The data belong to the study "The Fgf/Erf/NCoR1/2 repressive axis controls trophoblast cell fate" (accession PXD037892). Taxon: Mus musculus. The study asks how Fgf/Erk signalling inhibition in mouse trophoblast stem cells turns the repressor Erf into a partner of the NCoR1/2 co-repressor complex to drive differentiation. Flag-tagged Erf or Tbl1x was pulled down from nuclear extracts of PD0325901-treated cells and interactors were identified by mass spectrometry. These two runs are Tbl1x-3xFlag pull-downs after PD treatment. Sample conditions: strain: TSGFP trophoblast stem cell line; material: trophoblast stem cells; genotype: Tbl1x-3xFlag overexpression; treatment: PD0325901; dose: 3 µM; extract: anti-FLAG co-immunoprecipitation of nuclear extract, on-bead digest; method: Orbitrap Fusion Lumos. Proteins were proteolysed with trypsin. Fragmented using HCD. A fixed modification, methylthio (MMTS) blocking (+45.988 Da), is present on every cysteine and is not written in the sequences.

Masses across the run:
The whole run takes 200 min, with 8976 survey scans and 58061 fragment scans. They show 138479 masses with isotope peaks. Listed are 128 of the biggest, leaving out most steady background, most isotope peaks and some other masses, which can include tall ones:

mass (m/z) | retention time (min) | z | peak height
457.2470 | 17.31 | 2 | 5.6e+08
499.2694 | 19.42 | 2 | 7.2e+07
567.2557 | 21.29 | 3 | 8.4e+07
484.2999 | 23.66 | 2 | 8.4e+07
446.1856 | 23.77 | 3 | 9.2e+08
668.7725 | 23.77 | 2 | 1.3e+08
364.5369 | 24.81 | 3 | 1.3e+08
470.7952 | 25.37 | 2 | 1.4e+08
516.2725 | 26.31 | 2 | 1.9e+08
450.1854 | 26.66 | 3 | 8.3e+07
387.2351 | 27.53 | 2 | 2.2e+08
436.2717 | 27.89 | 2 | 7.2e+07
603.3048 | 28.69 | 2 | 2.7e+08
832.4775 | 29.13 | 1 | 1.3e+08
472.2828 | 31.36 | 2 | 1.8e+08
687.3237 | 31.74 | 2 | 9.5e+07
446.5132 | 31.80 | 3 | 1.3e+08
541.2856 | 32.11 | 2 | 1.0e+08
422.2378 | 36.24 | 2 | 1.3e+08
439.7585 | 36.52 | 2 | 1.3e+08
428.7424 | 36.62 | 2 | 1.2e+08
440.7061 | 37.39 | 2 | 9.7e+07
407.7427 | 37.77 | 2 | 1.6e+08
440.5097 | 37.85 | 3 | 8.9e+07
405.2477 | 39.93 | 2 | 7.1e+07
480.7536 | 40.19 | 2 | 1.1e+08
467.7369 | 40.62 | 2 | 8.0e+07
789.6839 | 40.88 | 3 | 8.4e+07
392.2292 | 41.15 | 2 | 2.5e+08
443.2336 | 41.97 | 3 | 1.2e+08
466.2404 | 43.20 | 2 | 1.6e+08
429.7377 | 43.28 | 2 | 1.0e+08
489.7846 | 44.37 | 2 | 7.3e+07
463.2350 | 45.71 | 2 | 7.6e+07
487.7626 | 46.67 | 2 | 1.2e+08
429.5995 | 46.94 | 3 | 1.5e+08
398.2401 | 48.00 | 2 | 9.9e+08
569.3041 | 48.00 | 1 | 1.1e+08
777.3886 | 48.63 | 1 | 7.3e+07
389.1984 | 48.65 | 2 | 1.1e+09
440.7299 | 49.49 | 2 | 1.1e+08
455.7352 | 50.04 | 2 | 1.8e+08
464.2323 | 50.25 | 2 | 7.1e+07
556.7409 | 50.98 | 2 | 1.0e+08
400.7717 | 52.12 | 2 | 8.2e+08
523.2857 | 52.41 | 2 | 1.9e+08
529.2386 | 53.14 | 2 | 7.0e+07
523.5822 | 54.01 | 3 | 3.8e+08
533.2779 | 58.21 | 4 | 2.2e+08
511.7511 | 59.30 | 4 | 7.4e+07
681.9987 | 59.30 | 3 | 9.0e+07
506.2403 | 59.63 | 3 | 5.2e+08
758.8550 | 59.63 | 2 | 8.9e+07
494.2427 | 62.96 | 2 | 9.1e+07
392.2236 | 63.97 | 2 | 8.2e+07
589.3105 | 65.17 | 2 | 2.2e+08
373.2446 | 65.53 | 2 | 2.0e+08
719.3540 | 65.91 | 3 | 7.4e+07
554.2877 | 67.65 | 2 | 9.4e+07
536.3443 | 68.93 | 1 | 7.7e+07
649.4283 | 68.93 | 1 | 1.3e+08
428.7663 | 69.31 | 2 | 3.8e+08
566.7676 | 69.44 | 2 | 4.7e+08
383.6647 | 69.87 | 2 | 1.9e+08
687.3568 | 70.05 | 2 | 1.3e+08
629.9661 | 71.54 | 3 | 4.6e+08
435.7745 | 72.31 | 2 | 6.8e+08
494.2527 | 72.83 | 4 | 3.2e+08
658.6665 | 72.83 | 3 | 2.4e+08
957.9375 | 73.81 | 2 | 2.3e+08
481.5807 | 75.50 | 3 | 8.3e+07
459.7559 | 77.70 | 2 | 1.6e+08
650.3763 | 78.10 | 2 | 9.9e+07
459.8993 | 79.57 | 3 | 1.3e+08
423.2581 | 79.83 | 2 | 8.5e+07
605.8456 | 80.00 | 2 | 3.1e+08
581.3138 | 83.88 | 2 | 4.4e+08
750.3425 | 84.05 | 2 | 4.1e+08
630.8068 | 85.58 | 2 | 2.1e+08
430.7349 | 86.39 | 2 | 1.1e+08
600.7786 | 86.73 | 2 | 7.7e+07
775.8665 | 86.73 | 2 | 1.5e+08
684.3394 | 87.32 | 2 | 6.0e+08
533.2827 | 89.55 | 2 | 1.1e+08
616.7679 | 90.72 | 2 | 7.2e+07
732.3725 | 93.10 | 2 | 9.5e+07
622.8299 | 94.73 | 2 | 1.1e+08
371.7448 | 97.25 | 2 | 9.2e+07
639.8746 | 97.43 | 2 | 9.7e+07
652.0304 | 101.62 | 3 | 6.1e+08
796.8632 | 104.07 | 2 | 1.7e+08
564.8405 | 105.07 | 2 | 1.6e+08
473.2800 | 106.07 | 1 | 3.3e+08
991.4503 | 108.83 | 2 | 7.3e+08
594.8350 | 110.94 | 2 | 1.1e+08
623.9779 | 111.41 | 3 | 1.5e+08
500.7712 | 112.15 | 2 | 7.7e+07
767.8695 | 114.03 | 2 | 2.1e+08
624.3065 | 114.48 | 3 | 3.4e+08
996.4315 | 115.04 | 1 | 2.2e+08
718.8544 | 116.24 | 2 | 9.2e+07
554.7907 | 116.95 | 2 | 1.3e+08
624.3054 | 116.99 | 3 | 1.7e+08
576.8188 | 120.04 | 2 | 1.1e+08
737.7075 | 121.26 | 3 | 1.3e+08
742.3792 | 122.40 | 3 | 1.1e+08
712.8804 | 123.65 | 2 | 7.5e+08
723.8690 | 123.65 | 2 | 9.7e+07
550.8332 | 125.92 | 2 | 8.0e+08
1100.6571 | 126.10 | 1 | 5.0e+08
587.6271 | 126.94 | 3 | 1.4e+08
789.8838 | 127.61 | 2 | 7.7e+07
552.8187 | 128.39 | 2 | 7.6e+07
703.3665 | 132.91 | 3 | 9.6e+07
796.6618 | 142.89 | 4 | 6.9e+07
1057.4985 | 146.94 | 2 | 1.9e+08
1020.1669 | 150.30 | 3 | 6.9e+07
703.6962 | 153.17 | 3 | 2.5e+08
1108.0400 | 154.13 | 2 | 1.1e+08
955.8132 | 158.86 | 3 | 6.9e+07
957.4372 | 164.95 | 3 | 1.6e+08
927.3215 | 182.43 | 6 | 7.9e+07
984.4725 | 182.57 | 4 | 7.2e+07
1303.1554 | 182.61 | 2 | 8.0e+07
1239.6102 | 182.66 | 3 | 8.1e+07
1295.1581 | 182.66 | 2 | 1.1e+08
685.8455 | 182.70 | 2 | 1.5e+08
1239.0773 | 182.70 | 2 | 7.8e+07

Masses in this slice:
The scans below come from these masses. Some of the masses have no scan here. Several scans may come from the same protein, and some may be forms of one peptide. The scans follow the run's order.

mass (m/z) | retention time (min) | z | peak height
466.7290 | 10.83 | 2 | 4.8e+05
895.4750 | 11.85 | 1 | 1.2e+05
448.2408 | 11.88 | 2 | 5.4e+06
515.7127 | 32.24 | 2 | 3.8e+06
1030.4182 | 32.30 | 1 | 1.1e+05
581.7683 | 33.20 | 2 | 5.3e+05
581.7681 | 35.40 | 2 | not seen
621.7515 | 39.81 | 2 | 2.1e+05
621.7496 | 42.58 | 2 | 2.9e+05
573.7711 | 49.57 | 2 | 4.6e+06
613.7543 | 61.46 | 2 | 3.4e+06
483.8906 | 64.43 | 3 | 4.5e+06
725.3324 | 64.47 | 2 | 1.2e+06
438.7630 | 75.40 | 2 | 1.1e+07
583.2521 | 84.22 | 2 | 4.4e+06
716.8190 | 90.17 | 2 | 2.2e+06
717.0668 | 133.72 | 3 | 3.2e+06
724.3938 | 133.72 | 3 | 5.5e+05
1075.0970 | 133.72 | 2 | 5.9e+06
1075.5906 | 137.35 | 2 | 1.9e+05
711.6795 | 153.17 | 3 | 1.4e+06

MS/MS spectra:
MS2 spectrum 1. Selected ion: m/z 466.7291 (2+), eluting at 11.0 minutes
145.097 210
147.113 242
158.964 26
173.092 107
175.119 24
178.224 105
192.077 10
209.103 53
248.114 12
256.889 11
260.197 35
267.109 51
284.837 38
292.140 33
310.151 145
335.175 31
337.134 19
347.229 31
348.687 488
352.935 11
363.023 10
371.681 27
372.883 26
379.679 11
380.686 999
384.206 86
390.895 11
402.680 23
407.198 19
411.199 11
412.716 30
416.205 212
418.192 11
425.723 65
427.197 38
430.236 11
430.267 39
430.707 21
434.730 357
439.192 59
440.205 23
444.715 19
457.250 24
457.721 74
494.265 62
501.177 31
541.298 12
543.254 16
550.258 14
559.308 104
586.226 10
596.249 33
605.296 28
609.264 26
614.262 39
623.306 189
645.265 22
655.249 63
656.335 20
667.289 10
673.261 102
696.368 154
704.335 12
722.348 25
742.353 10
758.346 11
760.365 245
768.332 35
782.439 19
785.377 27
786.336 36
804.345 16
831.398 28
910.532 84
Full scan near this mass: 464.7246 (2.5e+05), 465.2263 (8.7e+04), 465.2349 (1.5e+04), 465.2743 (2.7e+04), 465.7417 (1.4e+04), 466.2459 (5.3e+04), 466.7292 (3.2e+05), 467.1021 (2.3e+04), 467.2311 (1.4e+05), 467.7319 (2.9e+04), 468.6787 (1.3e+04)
Top candidate: TAHEM[+15.9949]SLK (confidence 99%)
Fragment ions:
147.113 → y1
260.197 → y2
347.229 → y3
494.265 → y4
623.306 → y5
760.365 → y6
380.686 → y6++
831.398 → y7
416.205 → y7++
173.092 → b2
310.151 → b3
439.192 → b4
586.226 → b5
673.261 → b6
337.134 → b6++
430.267 → y4-CH4SO
559.308 → y5-CH4SO
605.296 → y5-H2O
696.368 → y6-CH4SO
742.353 → y6-H2O
348.687 → y6-CH4SO++
371.681 → y6-H2O++
384.206 → y7-CH4SO++
407.198 → y7-H2O++
292.140 → b3-H2O
609.264 → b6-CH4SO
655.249 → b6-H2O
722.348 → b7-CH4SO
768.332 → b7-H2O
145.097 → a2
411.199 → a4
645.265 → a6
434.730 → precursor-CH4SO++
457.721 → precursor-H2O++
209.103 → AH internal
267.109 → HE internal
501.177 → HEM[+15.9949]S internal

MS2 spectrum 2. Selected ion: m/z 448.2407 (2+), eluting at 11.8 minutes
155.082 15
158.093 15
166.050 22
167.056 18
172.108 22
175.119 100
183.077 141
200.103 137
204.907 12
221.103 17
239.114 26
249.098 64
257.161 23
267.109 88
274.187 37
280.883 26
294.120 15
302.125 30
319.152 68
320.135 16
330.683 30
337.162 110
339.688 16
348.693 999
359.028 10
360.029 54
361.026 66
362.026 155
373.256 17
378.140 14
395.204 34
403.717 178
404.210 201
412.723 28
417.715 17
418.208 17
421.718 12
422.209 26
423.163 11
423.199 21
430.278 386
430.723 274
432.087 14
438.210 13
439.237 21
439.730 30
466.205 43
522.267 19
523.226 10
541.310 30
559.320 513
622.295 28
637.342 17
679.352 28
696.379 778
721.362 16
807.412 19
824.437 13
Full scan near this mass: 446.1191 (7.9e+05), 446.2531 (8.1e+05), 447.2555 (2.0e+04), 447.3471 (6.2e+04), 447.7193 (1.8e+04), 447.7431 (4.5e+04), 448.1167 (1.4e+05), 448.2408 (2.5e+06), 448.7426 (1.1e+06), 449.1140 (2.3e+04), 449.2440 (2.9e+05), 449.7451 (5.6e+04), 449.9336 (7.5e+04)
Top candidate: AQHEGVVR (confidence 99%)
Fragment ions:
175.119 → y1
274.187 → y2
373.256 → y3
430.278 → y4
559.320 → y5
696.379 → y6
348.693 → y6++
824.437 → y7
412.723 → y7++
200.103 → b2
337.162 → b3
466.205 → b4
523.226 → b5
622.295 → b6
721.362 → b7
158.093 → y1-NH3
257.161 → y2-NH3
541.310 → y5-H2O
679.352 → y6-NH3
339.688 → y6-H2O++
807.412 → y7-NH3
403.717 → y7-H2O++
404.210 → y7-NH3++
183.077 → b2-NH3
319.152 → b3-H2O
320.135 → b3-NH3
172.108 → a2
438.210 → a4
439.237 → precursor-H2O++
439.730 → precursor-NH3++
239.114 → HE-CO internal
249.098 → HE-H2O internal
267.109 → HE internal
423.199 → HEGV internal

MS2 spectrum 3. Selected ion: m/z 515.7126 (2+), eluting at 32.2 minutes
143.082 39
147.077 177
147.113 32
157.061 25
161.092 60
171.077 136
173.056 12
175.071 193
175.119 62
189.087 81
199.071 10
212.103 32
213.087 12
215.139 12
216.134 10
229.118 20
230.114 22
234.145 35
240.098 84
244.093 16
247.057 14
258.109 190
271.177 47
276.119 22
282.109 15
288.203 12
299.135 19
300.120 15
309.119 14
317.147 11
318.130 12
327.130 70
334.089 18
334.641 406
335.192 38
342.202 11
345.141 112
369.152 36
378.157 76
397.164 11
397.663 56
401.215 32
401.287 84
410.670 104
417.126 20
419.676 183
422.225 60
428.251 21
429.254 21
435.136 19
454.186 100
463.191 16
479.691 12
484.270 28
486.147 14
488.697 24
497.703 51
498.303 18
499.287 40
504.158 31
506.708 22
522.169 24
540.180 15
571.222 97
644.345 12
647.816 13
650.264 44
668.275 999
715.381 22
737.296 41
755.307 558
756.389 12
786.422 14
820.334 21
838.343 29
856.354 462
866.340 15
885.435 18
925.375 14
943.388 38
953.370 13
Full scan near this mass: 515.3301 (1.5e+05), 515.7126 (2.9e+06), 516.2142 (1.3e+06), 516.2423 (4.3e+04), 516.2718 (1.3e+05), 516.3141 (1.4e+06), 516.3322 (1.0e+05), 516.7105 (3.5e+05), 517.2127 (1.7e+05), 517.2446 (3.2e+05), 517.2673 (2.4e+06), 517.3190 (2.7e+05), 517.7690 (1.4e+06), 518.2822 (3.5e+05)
Top candidate: SSTSPCSTSK (confidence 99%)
Fragment ions:
147.113 → y1
234.145 → y2
335.192 → y3
422.225 → y4
571.222 → y5
668.275 → y6
334.641 → y6++
755.307 → y7
378.157 → y7++
856.354 → y8
943.388 → y9
175.071 → b2
276.119 → b3
216.134 → y2-H2O
650.264 → y6-H2O
737.296 → y7-H2O
369.152 → y7-H2O++
838.343 → y8-H2O
419.676 → y8-H2O++
925.375 → y9-H2O
463.191 → y9-H2O++
157.061 → b2-H2O
258.109 → b3-H2O
345.141 → b4-H2O
147.077 → a2
506.708 → precursor-H2O++
161.092 → ST-CO internal
171.077 → ST-H2O internal
189.087 → ST internal
247.057 → PC internal
334.089 → SPC internal
435.136 → TSPC internal
522.169 → PCSTS internal

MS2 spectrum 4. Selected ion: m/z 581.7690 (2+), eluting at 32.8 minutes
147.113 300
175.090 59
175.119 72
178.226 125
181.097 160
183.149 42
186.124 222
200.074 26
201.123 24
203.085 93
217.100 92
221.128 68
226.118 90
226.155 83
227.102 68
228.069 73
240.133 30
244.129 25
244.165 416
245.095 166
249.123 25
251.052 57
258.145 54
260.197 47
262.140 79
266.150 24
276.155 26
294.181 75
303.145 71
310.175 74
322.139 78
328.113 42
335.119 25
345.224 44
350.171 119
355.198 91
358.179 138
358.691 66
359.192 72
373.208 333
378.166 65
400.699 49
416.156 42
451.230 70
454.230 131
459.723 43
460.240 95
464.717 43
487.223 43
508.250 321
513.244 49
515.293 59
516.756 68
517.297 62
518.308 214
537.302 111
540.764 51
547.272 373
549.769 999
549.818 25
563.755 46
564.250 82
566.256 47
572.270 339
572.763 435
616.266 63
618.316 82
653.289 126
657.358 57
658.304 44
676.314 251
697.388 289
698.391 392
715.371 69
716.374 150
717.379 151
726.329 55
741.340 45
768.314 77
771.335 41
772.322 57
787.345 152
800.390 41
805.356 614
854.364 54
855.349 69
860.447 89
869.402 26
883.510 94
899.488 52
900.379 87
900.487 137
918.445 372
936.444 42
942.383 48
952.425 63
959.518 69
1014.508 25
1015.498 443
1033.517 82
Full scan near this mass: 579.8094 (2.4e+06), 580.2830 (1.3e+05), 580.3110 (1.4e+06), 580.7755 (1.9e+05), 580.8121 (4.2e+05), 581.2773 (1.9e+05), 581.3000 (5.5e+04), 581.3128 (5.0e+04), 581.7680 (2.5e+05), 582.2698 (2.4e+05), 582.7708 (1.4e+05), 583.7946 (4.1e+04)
Top candidate: M[+15.9949]PIEESSPEK (confidence 99%)
Fragment ions:
147.113 → y1
276.155 → y2
373.208 → y3
460.240 → y4
547.272 → y5
676.314 → y6
805.356 → y7
918.445 → y8
459.723 → y8++
1015.498 → y9
508.250 → y9++
245.095 → b2
358.179 → b3
487.223 → b4
616.266 → b5
258.145 → y2-H2O
355.198 → y3-H2O
658.304 → y6-H2O
787.345 → y7-H2O
181.097 → b2-CH4SO
294.181 → b3-CH4SO
726.329 → b7-CH4SO
772.322 → b7-H2O
952.425 → b9-CH4SO
217.100 → a2
549.769 → precursor-CH4SO++
572.763 → precursor-H2O++

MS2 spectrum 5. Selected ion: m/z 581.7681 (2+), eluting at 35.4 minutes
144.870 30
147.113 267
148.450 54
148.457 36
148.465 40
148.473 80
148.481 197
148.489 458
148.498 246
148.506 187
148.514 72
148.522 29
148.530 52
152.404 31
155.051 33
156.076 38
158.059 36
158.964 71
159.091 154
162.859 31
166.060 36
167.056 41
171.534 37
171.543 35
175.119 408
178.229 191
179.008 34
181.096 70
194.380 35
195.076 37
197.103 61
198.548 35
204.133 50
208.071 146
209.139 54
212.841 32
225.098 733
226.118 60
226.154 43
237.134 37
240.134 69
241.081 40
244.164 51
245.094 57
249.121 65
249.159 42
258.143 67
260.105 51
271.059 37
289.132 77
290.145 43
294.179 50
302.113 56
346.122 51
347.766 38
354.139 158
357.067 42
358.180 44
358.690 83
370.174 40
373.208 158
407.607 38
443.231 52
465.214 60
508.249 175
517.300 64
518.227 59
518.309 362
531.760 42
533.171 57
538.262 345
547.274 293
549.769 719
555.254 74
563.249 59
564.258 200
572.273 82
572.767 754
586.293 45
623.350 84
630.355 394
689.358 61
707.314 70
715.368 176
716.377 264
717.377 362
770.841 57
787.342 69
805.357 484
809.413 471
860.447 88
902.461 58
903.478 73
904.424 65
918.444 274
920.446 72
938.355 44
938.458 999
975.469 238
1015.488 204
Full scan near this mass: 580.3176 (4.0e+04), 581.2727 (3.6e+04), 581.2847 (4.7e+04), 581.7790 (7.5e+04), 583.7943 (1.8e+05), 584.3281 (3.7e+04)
The same precursor as scan 4, but 3 min later. The peaks in common include scan 4's b3, y1, y3, y5, y7, y8, y9 and y9++.
Top candidate: M[+15.9949]PIEESSPEK (confidence 99%)
Fragment ions:
147.113 → y1
373.208 → y3
547.274 → y5
805.357 → y7
918.444 → y8
1015.488 → y9
508.249 → y9++
245.094 → b2
358.180 → b3
258.143 → y2-H2O
787.342 → y7-H2O
181.096 → b2-CH4SO
294.179 → b3-CH4SO
549.769 → precursor-CH4SO++
572.767 → precursor-H2O++
346.122 → EES internal

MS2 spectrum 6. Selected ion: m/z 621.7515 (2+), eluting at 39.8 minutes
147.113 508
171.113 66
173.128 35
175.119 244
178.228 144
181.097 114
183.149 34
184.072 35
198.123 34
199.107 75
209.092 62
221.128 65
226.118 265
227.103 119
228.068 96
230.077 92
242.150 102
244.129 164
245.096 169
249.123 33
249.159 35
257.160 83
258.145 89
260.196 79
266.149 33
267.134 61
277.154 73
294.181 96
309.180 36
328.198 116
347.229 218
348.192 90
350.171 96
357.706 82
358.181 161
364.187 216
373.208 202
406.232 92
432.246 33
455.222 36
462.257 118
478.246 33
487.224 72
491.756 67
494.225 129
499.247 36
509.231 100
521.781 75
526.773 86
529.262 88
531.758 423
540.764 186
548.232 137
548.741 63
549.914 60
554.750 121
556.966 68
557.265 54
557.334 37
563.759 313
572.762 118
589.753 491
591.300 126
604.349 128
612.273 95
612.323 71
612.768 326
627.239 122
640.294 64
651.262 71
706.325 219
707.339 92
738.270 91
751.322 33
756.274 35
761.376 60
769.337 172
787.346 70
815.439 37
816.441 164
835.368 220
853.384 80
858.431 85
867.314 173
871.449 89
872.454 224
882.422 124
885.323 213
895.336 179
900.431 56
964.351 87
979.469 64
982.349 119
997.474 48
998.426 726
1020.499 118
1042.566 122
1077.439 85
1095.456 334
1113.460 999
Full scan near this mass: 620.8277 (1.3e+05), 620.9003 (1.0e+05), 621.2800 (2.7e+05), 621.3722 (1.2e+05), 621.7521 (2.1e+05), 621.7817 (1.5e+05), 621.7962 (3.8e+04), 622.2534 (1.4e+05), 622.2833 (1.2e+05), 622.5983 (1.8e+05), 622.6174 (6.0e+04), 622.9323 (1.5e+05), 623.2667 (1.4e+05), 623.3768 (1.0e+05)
Relative to scan 4, the neutral mass is about 79.96 Da heavier. Shared peaks include that scan's b2, b3, b4, y1 and y3. Moved by the same mass: scan 4's y5 to 627.239, y6 to 756.274, y7 to 885.323, y8 to 998.426, y9 to 1095.456.
Top candidate: M[+15.9949]PIEESS[+79.9663]PEK (confidence 80%); else M[+15.9949]PIEES[+79.9663]SPEK (confidence 20%)
Fragment ions, assuming the first:
147.113 → y1
373.208 → y3
627.239 → y5
756.274 → y6
885.323 → y7
998.426 → y8
1095.456 → y9
548.232 → y9++
245.096 → b2
358.181 → b3
487.224 → b4
258.145 → y2-H2O
529.262 → y5-H3PO4
738.270 → y6-H2O
787.346 → y7-H3PO4
867.314 → y7-H2O
900.431 → y8-H3PO4
997.474 → y9-H3PO4
1077.439 → y9-H2O
499.247 → y9-H3PO4++
181.097 → b2-CH4SO
294.181 → b3-CH4SO
572.762 → precursor-H3PO4++
589.753 → precursor-CH4SO++

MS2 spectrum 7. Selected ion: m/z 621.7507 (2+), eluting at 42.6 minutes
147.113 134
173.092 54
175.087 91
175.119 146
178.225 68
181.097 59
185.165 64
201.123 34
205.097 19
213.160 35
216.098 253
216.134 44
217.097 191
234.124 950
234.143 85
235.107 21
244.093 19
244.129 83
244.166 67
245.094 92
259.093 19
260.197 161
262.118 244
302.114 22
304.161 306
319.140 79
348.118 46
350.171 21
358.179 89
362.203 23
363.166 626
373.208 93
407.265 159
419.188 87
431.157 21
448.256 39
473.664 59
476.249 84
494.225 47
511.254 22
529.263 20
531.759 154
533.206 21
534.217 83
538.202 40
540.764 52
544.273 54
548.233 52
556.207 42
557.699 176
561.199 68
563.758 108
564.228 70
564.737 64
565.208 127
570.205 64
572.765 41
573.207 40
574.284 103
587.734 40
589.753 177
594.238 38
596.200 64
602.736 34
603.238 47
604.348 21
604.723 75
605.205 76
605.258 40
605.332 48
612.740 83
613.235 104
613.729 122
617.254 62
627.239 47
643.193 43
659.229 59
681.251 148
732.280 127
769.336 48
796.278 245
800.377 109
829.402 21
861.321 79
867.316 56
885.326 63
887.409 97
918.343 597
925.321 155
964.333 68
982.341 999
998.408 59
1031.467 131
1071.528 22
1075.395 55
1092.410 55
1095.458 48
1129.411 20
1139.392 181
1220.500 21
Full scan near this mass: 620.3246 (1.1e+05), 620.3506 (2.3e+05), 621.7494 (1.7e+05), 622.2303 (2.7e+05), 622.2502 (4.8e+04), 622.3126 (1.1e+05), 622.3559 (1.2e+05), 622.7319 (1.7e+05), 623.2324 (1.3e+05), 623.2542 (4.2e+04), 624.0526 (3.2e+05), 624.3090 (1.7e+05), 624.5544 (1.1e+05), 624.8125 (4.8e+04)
Top candidate: M[+15.9949]PIEESS[+79.9663]PEK (confidence 35%); else M[+15.9949]PIEES[+79.9663]SPEK (confidence 20%)
Fragment ions, assuming the first:
147.113 → y1
373.208 → y3
627.239 → y5
885.326 → y7
998.408 → y8
1095.458 → y9
548.233 → y9++
245.094 → b2
358.179 → b3
529.263 → y5-H3PO4
867.316 → y7-H2O
181.097 → b2-CH4SO
572.765 → precursor-H3PO4++
589.753 → precursor-CH4SO++
613.235 → precursor-NH3++

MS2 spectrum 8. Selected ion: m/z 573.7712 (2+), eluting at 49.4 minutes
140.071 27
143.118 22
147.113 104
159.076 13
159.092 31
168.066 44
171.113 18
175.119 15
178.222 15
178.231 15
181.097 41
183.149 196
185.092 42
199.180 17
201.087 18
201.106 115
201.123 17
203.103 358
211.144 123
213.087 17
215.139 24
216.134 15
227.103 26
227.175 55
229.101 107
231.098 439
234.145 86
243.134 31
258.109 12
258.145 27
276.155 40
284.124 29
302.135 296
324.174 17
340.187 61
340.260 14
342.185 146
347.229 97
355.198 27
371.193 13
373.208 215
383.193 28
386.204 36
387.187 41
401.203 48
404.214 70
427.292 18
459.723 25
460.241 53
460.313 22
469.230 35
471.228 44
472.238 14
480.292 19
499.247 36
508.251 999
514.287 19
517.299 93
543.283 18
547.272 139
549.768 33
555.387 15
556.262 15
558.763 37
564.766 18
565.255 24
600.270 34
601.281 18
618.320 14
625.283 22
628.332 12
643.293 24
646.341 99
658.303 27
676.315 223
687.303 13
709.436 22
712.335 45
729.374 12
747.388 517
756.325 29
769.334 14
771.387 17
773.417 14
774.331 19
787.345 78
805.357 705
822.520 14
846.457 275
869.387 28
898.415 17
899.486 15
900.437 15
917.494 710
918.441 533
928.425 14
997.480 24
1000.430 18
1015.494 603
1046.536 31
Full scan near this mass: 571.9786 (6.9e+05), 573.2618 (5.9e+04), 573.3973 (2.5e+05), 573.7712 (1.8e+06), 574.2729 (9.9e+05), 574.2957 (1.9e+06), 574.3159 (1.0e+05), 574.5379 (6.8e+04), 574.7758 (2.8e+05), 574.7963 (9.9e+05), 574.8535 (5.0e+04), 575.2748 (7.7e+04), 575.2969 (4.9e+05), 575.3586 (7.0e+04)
Against scan 5, this peptide measures about 15.99 Da lighter. Recurring here: scan 5's y1, y3, y5, y7, y8, y9 and y9++. Shifted by that mass: scan 5's b2 to 229.101, b3 to 342.185.
Top candidate: MPIEESSPEK (confidence 99%)
Fragment ions:
147.113 → y1
276.155 → y2
373.208 → y3
460.241 → y4
547.272 → y5
676.315 → y6
805.357 → y7
918.441 → y8
459.723 → y8++
1015.494 → y9
508.251 → y9++
229.101 → b2
342.185 → b3
471.228 → b4
600.270 → b5
687.303 → b6
774.331 → b7
1000.430 → b9
258.145 → y2-H2O
355.198 → y3-H2O
658.303 → y6-H2O
787.345 → y7-H2O
900.437 → y8-H2O
997.480 → y9-H2O
499.247 → y9-H2O++
324.174 → b3-H2O
756.325 → b7-H2O
201.106 → a2
564.766 → precursor-H2O++
565.255 → precursor-NH3++
183.149 → PI-CO internal
185.092 → SP internal
211.144 → PI internal
215.139 → IE-CO internal
227.103 → PE internal
243.134 → IE internal
340.187 → PIE internal
469.230 → PIEE internal
556.262 → PIEES internal
643.293 → PIEESS internal

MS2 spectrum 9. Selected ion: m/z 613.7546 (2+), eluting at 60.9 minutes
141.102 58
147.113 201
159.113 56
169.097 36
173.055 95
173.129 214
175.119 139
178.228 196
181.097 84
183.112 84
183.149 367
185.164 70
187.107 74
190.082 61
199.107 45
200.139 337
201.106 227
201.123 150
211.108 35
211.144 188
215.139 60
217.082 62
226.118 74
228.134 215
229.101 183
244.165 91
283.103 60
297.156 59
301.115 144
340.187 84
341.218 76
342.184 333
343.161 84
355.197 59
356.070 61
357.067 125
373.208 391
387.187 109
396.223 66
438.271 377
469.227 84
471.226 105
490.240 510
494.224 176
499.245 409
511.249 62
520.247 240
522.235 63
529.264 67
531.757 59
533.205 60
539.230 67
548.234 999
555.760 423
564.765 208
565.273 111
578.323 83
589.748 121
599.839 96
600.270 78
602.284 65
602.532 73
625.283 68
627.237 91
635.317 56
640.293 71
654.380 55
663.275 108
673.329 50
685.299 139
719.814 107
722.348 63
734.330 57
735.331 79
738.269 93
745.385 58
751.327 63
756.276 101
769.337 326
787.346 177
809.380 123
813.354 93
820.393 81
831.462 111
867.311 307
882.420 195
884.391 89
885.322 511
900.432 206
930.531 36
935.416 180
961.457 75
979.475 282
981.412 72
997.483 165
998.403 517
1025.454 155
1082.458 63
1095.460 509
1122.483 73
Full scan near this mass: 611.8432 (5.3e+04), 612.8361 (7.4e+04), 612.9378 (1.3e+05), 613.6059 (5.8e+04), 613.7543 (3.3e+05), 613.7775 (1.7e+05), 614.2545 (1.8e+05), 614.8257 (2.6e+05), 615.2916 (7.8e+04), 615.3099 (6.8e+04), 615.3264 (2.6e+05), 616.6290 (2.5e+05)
Compared with scan 8, the neutral mass is about 79.97 Da heavier. Recurring here: that scan's b2, b3, b4, b5, y1 and y3. Moved by the same mass: scan 8's y5 to 627.237, y6 to 756.276, y7 to 885.322, y8 to 998.403, y9 to 1095.460.
Top candidate: MPIEESS[+79.9663]PEK (confidence 80%); else MPIEES[+79.9663]SPEK (confidence 20%)
Fragment ions, assuming the first:
147.113 → y1
373.208 → y3
627.237 → y5
756.276 → y6
885.322 → y7
998.403 → y8
1095.460 → y9
548.234 → y9++
229.101 → b2
342.184 → b3
471.226 → b4
600.270 → b5
355.197 → y3-H2O
529.264 → y5-H3PO4
738.269 → y6-H2O
787.346 → y7-H3PO4
867.311 → y7-H2O
900.432 → y8-H3PO4
997.483 → y9-H3PO4
499.245 → y9-H3PO4++
539.230 → y9-H2O++
201.106 → a2
564.765 → precursor-H3PO4++
340.187 → PIE internal
469.227 → PIEE internal

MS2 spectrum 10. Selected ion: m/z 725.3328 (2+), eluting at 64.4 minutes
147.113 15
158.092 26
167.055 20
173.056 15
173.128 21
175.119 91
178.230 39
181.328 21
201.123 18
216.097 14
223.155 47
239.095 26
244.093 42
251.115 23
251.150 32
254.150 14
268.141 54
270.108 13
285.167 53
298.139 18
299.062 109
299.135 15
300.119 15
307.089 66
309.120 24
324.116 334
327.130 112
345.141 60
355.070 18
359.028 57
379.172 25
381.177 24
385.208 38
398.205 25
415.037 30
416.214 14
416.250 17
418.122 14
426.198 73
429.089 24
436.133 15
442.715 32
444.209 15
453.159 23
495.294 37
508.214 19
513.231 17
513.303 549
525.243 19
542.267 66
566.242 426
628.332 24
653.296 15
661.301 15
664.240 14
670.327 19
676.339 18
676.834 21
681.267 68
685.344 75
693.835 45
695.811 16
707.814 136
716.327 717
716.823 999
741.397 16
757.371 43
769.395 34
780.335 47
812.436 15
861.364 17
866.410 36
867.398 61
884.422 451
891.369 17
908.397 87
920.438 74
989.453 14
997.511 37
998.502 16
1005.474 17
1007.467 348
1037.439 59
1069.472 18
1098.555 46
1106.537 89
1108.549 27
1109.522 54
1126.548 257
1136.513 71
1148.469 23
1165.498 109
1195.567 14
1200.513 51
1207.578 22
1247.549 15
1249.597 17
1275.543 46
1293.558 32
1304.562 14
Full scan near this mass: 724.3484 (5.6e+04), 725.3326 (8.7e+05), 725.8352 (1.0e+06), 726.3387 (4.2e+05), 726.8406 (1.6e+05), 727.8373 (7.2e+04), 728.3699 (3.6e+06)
Top candidate: QRQEQVDLECR (confidence 99%)
Fragment ions:
175.119 → y1
324.116 → y2
453.159 → y3
566.242 → y4
681.267 → y5
780.335 → y6
908.397 → y7
1037.439 → y8
1165.498 → y9
661.301 → y10++
285.167 → b2
542.267 → b4
670.327 → b5
769.395 → b6
884.422 → b7
442.715 → b7++
997.511 → b8
1126.548 → b9
1275.543 → b10
158.092 → y1-NH3
307.089 → y2-NH3
436.133 → y3-NH3
664.240 → y5-NH3
891.369 → y7-NH3
1148.469 → y9-NH3
1304.562 → y10-NH3
268.141 → b2-NH3
525.243 → b4-NH3
653.296 → b5-NH3
866.410 → b7-H2O
867.398 → b7-NH3
1109.522 → b9-NH3
741.397 → a6
1098.555 → a9
1247.549 → a10
716.327 → precursor-H2O++
716.823 → precursor-NH3++
Looks chimeric with: GDATVSYEDPPTAK (2+, m/z 725.84): y1 147.113, b2 173.056, b3 244.093, b4 345.141, y4 416.250, b5 444.209, y5 513.303, y6 628.332, y7 757.371, y8 920.438, y9 1007.467, y10 1106.537, y11 1207.578

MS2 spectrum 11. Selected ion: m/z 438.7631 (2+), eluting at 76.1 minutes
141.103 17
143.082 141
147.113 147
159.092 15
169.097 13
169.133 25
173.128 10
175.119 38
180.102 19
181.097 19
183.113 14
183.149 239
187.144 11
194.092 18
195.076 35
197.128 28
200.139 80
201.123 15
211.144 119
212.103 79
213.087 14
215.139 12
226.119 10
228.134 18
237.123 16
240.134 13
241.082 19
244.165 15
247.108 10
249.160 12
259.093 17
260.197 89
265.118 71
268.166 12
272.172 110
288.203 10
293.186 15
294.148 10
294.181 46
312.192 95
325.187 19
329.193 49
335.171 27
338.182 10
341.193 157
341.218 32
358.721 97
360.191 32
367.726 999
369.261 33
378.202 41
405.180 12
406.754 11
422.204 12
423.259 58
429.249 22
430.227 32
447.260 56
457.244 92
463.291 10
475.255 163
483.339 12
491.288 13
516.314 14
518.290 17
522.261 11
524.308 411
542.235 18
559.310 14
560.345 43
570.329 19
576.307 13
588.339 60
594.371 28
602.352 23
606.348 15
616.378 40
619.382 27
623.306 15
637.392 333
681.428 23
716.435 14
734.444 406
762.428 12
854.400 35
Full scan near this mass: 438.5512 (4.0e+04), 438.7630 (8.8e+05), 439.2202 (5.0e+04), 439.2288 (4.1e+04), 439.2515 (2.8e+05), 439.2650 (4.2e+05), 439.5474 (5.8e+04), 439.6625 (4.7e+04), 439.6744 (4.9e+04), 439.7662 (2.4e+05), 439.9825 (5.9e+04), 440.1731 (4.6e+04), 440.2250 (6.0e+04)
Top candidate: AAPLTYIK (confidence 99%)
Fragment ions:
147.113 → y1
260.197 → y2
423.259 → y3
524.308 → y4
637.392 → y5
734.444 → y6
367.726 → y6++
143.082 → b2
240.134 → b3
619.382 → y5-H2O
716.435 → y6-H2O
358.721 → y6-H2O++
141.103 → AP-CO internal
169.097 → AP internal
183.149 → PL-CO internal
187.144 → LT-CO internal
197.128 → LT-H2O internal
211.144 → PL internal
215.139 → LT internal
237.123 → TY-CO internal
247.108 → TY-H2O internal
265.118 → TY internal
294.181 → PLT-H2O internal
312.192 → PLT internal
360.191 → LTY-H2O internal
378.202 → LTY internal
475.255 → PLTY internal
491.288 → LTYI internal
588.339 → PLTYI internal

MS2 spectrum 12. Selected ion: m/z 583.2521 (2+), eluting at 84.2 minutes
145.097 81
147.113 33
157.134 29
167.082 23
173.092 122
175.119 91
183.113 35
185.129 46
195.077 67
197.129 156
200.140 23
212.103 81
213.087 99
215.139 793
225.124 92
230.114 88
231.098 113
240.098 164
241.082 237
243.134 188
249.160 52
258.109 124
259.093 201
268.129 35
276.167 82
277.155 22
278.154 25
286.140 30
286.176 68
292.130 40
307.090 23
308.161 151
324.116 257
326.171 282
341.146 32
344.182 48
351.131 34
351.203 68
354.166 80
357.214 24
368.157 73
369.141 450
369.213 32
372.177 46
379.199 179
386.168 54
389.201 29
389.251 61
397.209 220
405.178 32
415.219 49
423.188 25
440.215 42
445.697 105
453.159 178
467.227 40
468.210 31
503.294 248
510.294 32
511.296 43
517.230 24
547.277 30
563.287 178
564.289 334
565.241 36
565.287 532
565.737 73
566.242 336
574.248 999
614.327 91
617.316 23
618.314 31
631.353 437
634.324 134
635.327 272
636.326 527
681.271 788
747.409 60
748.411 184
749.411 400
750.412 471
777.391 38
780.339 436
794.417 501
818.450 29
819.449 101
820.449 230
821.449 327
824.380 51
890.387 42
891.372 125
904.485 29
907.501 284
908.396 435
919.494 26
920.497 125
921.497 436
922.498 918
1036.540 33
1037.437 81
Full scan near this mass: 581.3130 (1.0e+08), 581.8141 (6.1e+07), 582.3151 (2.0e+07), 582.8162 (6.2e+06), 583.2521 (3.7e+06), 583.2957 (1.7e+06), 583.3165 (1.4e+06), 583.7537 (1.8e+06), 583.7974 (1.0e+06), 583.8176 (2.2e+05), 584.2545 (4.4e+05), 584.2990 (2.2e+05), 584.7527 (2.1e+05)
Compared with scan 10, the neutral mass is about 284.16 Da lighter. Shared peaks include that scan's y1, y2, y3, y4, y5, y6, y7 and y8. Moved by the same mass: that scan's b4 to 258.109 (b2 here), b5 to 386.168 (b3 here).
Top candidate: QEQVDLECR (confidence 99%)
Fragment ions:
175.119 → y1
324.116 → y2
453.159 → y3
566.242 → y4
681.271 → y5
780.339 → y6
908.396 → y7
1037.437 → y8
258.109 → b2
386.168 → b3
307.090 → y2-NH3
890.387 → y7-H2O
891.372 → y7-NH3
445.697 → y7-H2O++
240.098 → b2-H2O
241.082 → b2-NH3
368.157 → b3-H2O
369.141 → b3-NH3
467.227 → b4-H2O
468.210 → b4-NH3
824.380 → b7-H2O
230.114 → a2
574.248 → precursor-H2O++

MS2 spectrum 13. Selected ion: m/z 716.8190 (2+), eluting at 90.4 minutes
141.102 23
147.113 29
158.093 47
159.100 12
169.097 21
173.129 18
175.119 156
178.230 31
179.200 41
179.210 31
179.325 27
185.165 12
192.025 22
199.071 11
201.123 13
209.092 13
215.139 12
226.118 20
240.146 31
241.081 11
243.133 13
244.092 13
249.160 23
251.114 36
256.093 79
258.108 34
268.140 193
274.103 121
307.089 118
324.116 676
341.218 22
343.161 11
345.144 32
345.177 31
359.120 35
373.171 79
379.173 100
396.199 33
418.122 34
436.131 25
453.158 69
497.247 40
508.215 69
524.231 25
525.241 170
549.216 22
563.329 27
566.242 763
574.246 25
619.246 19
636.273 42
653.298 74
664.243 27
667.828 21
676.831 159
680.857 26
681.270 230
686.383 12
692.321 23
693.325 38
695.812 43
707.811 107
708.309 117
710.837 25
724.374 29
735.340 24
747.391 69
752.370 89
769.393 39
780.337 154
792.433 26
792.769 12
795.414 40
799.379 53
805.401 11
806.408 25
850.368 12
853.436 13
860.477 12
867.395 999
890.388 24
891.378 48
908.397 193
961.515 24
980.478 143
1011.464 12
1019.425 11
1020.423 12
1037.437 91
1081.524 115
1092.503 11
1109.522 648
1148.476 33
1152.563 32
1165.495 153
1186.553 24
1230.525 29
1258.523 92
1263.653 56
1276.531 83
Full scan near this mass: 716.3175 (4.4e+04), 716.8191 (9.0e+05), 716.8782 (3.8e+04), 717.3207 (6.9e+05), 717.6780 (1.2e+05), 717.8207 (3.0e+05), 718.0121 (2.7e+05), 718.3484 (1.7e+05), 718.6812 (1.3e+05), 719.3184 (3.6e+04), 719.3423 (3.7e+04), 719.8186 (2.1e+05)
Compared with scan 10, the neutral mass is about 17.03 Da lighter. Shared peaks include scan 10's y2, y3, y4, y5, y6, y7, y8 and y9. Moved by the same mass: scan 10's b2 to 268.140, b4 to 525.241, b5 to 653.298, b6 to 752.370, b7 to 867.395.
Top candidate: [-17.0265]-QRQEQVDLECR (confidence 99%)
Fragment ions:
175.119 → y1
324.116 → y2
453.158 → y3
566.242 → y4
681.270 → y5
780.337 → y6
908.397 → y7
1037.437 → y8
1165.495 → y9
268.140 → b2
396.199 → b3
525.241 → b4
653.298 → b5
752.370 → b6
867.395 → b7
980.478 → b8
1109.522 → b9
1258.523 → b10
158.093 → y1-NH3
307.089 → y2-NH3
436.131 → y3-NH3
549.216 → y4-NH3
664.243 → y5-NH3
890.388 → y7-H2O
891.378 → y7-NH3
1019.425 → y8-H2O
1148.476 → y9-NH3
574.246 → y9-H2O++
251.114 → b2-NH3
379.173 → b3-NH3
508.215 → b4-NH3
636.273 → b5-NH3
735.340 → b6-NH3
850.368 → b7-NH3
1092.503 → b9-NH3
240.146 → a2
497.247 → a4
724.374 → a6
1081.524 → a9
1230.525 → a10
707.811 → precursor-H2O++
708.309 → precursor-NH3++
215.139 → LE-CO internal
243.133 → LE internal
258.108 → QE internal
343.161 → QVD internal
1020.423 → y8-H2O iso1

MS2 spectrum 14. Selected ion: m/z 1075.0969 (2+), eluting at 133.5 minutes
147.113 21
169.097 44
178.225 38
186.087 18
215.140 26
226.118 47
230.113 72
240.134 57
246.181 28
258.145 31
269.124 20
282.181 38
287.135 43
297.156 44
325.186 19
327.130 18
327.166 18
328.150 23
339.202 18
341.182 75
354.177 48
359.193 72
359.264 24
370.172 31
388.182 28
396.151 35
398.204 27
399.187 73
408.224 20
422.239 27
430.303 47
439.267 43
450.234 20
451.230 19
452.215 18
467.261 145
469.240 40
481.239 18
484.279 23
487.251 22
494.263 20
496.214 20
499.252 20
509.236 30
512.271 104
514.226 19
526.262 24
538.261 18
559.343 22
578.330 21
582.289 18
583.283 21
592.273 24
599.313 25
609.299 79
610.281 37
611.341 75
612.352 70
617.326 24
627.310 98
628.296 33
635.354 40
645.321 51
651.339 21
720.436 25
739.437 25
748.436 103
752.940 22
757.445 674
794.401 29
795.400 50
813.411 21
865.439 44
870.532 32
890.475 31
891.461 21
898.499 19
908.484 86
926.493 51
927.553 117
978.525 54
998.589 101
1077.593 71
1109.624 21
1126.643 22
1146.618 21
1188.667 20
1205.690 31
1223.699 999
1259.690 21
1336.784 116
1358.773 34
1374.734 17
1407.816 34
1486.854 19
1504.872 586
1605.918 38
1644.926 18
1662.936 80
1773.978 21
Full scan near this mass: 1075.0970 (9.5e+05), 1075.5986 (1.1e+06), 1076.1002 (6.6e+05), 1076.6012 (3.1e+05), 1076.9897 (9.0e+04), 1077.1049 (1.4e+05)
Top candidate: GSITQGTPALPQAGIPTEALVK (confidence 99%)
Fragment ions:
147.113 → y1
246.181 → y2
359.264 → y3
430.303 → y4
559.343 → y5
757.445 → y7
870.532 → y8
927.553 → y9
998.589 → y10
1126.643 → y11
1223.699 → y12
612.352 → y12++
1336.784 → y13
1407.816 → y14
1504.872 → y15
752.940 → y15++
1605.918 → y16
1662.936 → y17
258.145 → b3
359.193 → b4
487.251 → b5
645.321 → b7
813.411 → b9
926.493 → b10
739.437 → y7-H2O
1109.624 → y11-NH3
1205.690 → y12-H2O
1486.854 → y15-H2O
1644.926 → y17-H2O
1773.978 → y18-NH3
240.134 → b3-H2O
341.182 → b4-H2O
469.240 → b5-H2O
526.262 → b6-H2O
627.310 → b7-H2O
628.296 → b7-NH3
795.400 → b9-H2O
908.484 → b10-H2O
1374.734 → b15-H2O
617.326 → a7
898.499 → a10
169.097 → PA internal
186.087 → QG internal
215.140 → IT internal
226.118 → PQ internal
230.113 → TQ internal
269.124 → TQG-H2O internal
282.181 → PAL internal
287.135 → TQG internal
297.156 → PQA internal
327.166 → GTPA internal
328.150 → PTE internal
339.202 → LPQ internal
354.177 → PQAG internal
388.182 → TQGT internal
399.187 → PTEA internal
467.261 → PQAGI internal
512.271 → PTEAL internal
578.330 → PALPQA internal
611.341 → PTEALV internal

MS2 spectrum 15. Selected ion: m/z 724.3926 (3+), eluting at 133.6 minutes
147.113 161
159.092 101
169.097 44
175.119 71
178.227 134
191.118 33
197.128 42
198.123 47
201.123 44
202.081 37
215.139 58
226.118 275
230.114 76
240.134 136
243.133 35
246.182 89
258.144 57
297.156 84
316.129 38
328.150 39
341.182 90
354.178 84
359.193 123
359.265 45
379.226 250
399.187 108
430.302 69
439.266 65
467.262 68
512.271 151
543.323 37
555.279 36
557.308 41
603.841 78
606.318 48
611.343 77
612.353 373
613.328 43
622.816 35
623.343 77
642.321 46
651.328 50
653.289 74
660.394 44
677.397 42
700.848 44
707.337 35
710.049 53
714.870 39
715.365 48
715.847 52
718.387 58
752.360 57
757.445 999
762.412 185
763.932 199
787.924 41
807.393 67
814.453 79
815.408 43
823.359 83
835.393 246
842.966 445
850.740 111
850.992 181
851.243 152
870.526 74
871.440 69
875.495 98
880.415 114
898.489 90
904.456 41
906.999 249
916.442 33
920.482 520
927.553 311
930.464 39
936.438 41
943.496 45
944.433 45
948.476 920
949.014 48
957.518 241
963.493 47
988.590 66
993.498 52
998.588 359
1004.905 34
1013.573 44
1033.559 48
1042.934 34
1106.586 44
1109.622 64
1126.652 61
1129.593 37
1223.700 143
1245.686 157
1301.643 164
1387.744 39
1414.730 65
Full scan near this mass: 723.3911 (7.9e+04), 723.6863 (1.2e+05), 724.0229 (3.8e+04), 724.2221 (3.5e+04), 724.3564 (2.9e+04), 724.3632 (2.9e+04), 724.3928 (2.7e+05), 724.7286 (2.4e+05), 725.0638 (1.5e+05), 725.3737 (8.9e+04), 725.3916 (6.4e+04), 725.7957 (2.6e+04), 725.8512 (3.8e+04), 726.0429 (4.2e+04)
Top candidate: not identified

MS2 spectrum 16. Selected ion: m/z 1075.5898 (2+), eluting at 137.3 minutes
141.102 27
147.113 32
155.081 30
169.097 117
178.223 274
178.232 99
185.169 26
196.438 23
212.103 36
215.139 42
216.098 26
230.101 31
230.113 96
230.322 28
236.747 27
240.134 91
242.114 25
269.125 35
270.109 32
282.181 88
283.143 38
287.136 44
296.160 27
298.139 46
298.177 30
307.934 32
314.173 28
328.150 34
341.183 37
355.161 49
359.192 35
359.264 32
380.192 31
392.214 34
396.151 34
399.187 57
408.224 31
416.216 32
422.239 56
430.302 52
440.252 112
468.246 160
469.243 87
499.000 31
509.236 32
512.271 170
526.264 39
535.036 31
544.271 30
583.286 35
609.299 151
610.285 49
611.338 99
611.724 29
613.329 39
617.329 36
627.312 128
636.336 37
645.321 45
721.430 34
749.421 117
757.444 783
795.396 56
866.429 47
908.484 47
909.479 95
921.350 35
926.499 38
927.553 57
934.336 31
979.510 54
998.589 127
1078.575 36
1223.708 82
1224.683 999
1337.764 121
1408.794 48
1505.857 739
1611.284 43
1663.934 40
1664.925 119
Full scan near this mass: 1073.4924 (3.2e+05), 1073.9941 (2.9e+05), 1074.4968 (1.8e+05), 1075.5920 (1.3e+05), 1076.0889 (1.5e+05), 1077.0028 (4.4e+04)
Against scan 14, the neutral mass is about 0.99 Da heavier. Recurring here: scan 14's b7, b10, y1, y3, y4, y7, y9 and y10. Moved by the same mass: that scan's y12 to 1224.683, y13 to 1337.764, y14 to 1408.794, y15 to 1505.857, y17 to 1663.934.
Top candidate: GSITQGTPALPQ[+0.9840]AGIPTEALVK (confidence 98%)
Fragment ions:
147.113 → y1
359.264 → y3
430.302 → y4
757.444 → y7
927.553 → y9
998.589 → y10
1224.683 → y12
1337.764 → y13
1408.794 → y14
1505.857 → y15
1663.934 → y17
359.192 → b4
544.271 → b6
645.321 → b7
926.499 → b10
240.134 → b3-H2O
341.183 → b4-H2O
469.243 → b5-H2O
526.264 → b6-H2O
627.312 → b7-H2O
795.396 → b9-H2O
908.484 → b10-H2O
617.329 → a7
141.102 → PA-CO internal
169.097 → PA internal
212.103 → TQ-H2O internal
215.139 → IT internal
230.113 → TQ internal
269.125 → TQG-H2O internal
282.181 → PAL internal
287.136 → TQG internal
296.160 → EAL-H2O internal
298.139 → PQ[+0.9840]A internal
314.173 → EAL internal
328.150 → PTE internal
355.161 → PQ[+0.9840]AG internal
399.187 → PTEA internal
468.246 → PQ[+0.9840]AGI internal
512.271 → PTEAL internal
611.338 → PTEALV internal

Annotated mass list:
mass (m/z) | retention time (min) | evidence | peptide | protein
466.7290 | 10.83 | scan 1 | TAHEM[+15.9949]SLK | Ncor1
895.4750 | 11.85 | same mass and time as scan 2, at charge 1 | AQHEGVVR | Ncor1
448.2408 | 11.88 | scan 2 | AQHEGVVR | Ncor1
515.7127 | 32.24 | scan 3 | SSTSPCSTSK | Ncor1
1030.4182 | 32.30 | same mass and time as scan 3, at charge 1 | SSTSPCSTSK | Ncor1
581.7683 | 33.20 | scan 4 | M[+15.9949]PIEESSPEK | Ncor1
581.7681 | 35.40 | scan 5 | M[+15.9949]PIEESSPEK | Ncor1
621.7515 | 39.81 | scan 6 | M[+15.9949]PIEESS[+79.9663]PEK (site uncertain) | Ncor1
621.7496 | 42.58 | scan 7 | M[+15.9949]PIEESS[+79.9663]PEK (only a guess) | Ncor1, if the peptide is right
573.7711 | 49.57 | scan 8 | MPIEESSPEK | Ncor1
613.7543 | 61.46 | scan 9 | MPIEESS[+79.9663]PEK (site uncertain) | Ncor1
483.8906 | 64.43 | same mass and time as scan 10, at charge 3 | QRQEQVDLECR | Ncor1
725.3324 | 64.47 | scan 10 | QRQEQVDLECR | Ncor1
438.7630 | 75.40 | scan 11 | AAPLTYIK | Ncor1
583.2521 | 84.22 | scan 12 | QEQVDLECR | Ncor1
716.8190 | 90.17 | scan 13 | [-17.0265]-QRQEQVDLECR | Ncor1
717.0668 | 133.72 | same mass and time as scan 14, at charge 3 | GSITQGTPALPQAGIPTEALVK | Ncor1
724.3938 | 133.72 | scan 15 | unlabelled | -
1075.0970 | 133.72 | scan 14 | GSITQGTPALPQAGIPTEALVK | Ncor1
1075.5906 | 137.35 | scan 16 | GSITQGTPALPQ[+0.9840]AGIPTEALVK | Ncor1
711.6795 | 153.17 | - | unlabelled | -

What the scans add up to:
- Scans 1, 2, 3, 4, 5, 6, 8, 9, 10, 11, 12, 13, 14 and 16: 8 peptides of Nuclear receptor corepressor 1 (Ncor1, Q60974). These scans cover residues 990-1010, 1110-1117, 1137-1144, 1174-1195, 1201-1210 and 1248-1255 of its 2453 residues. Scan 7 may belong here too.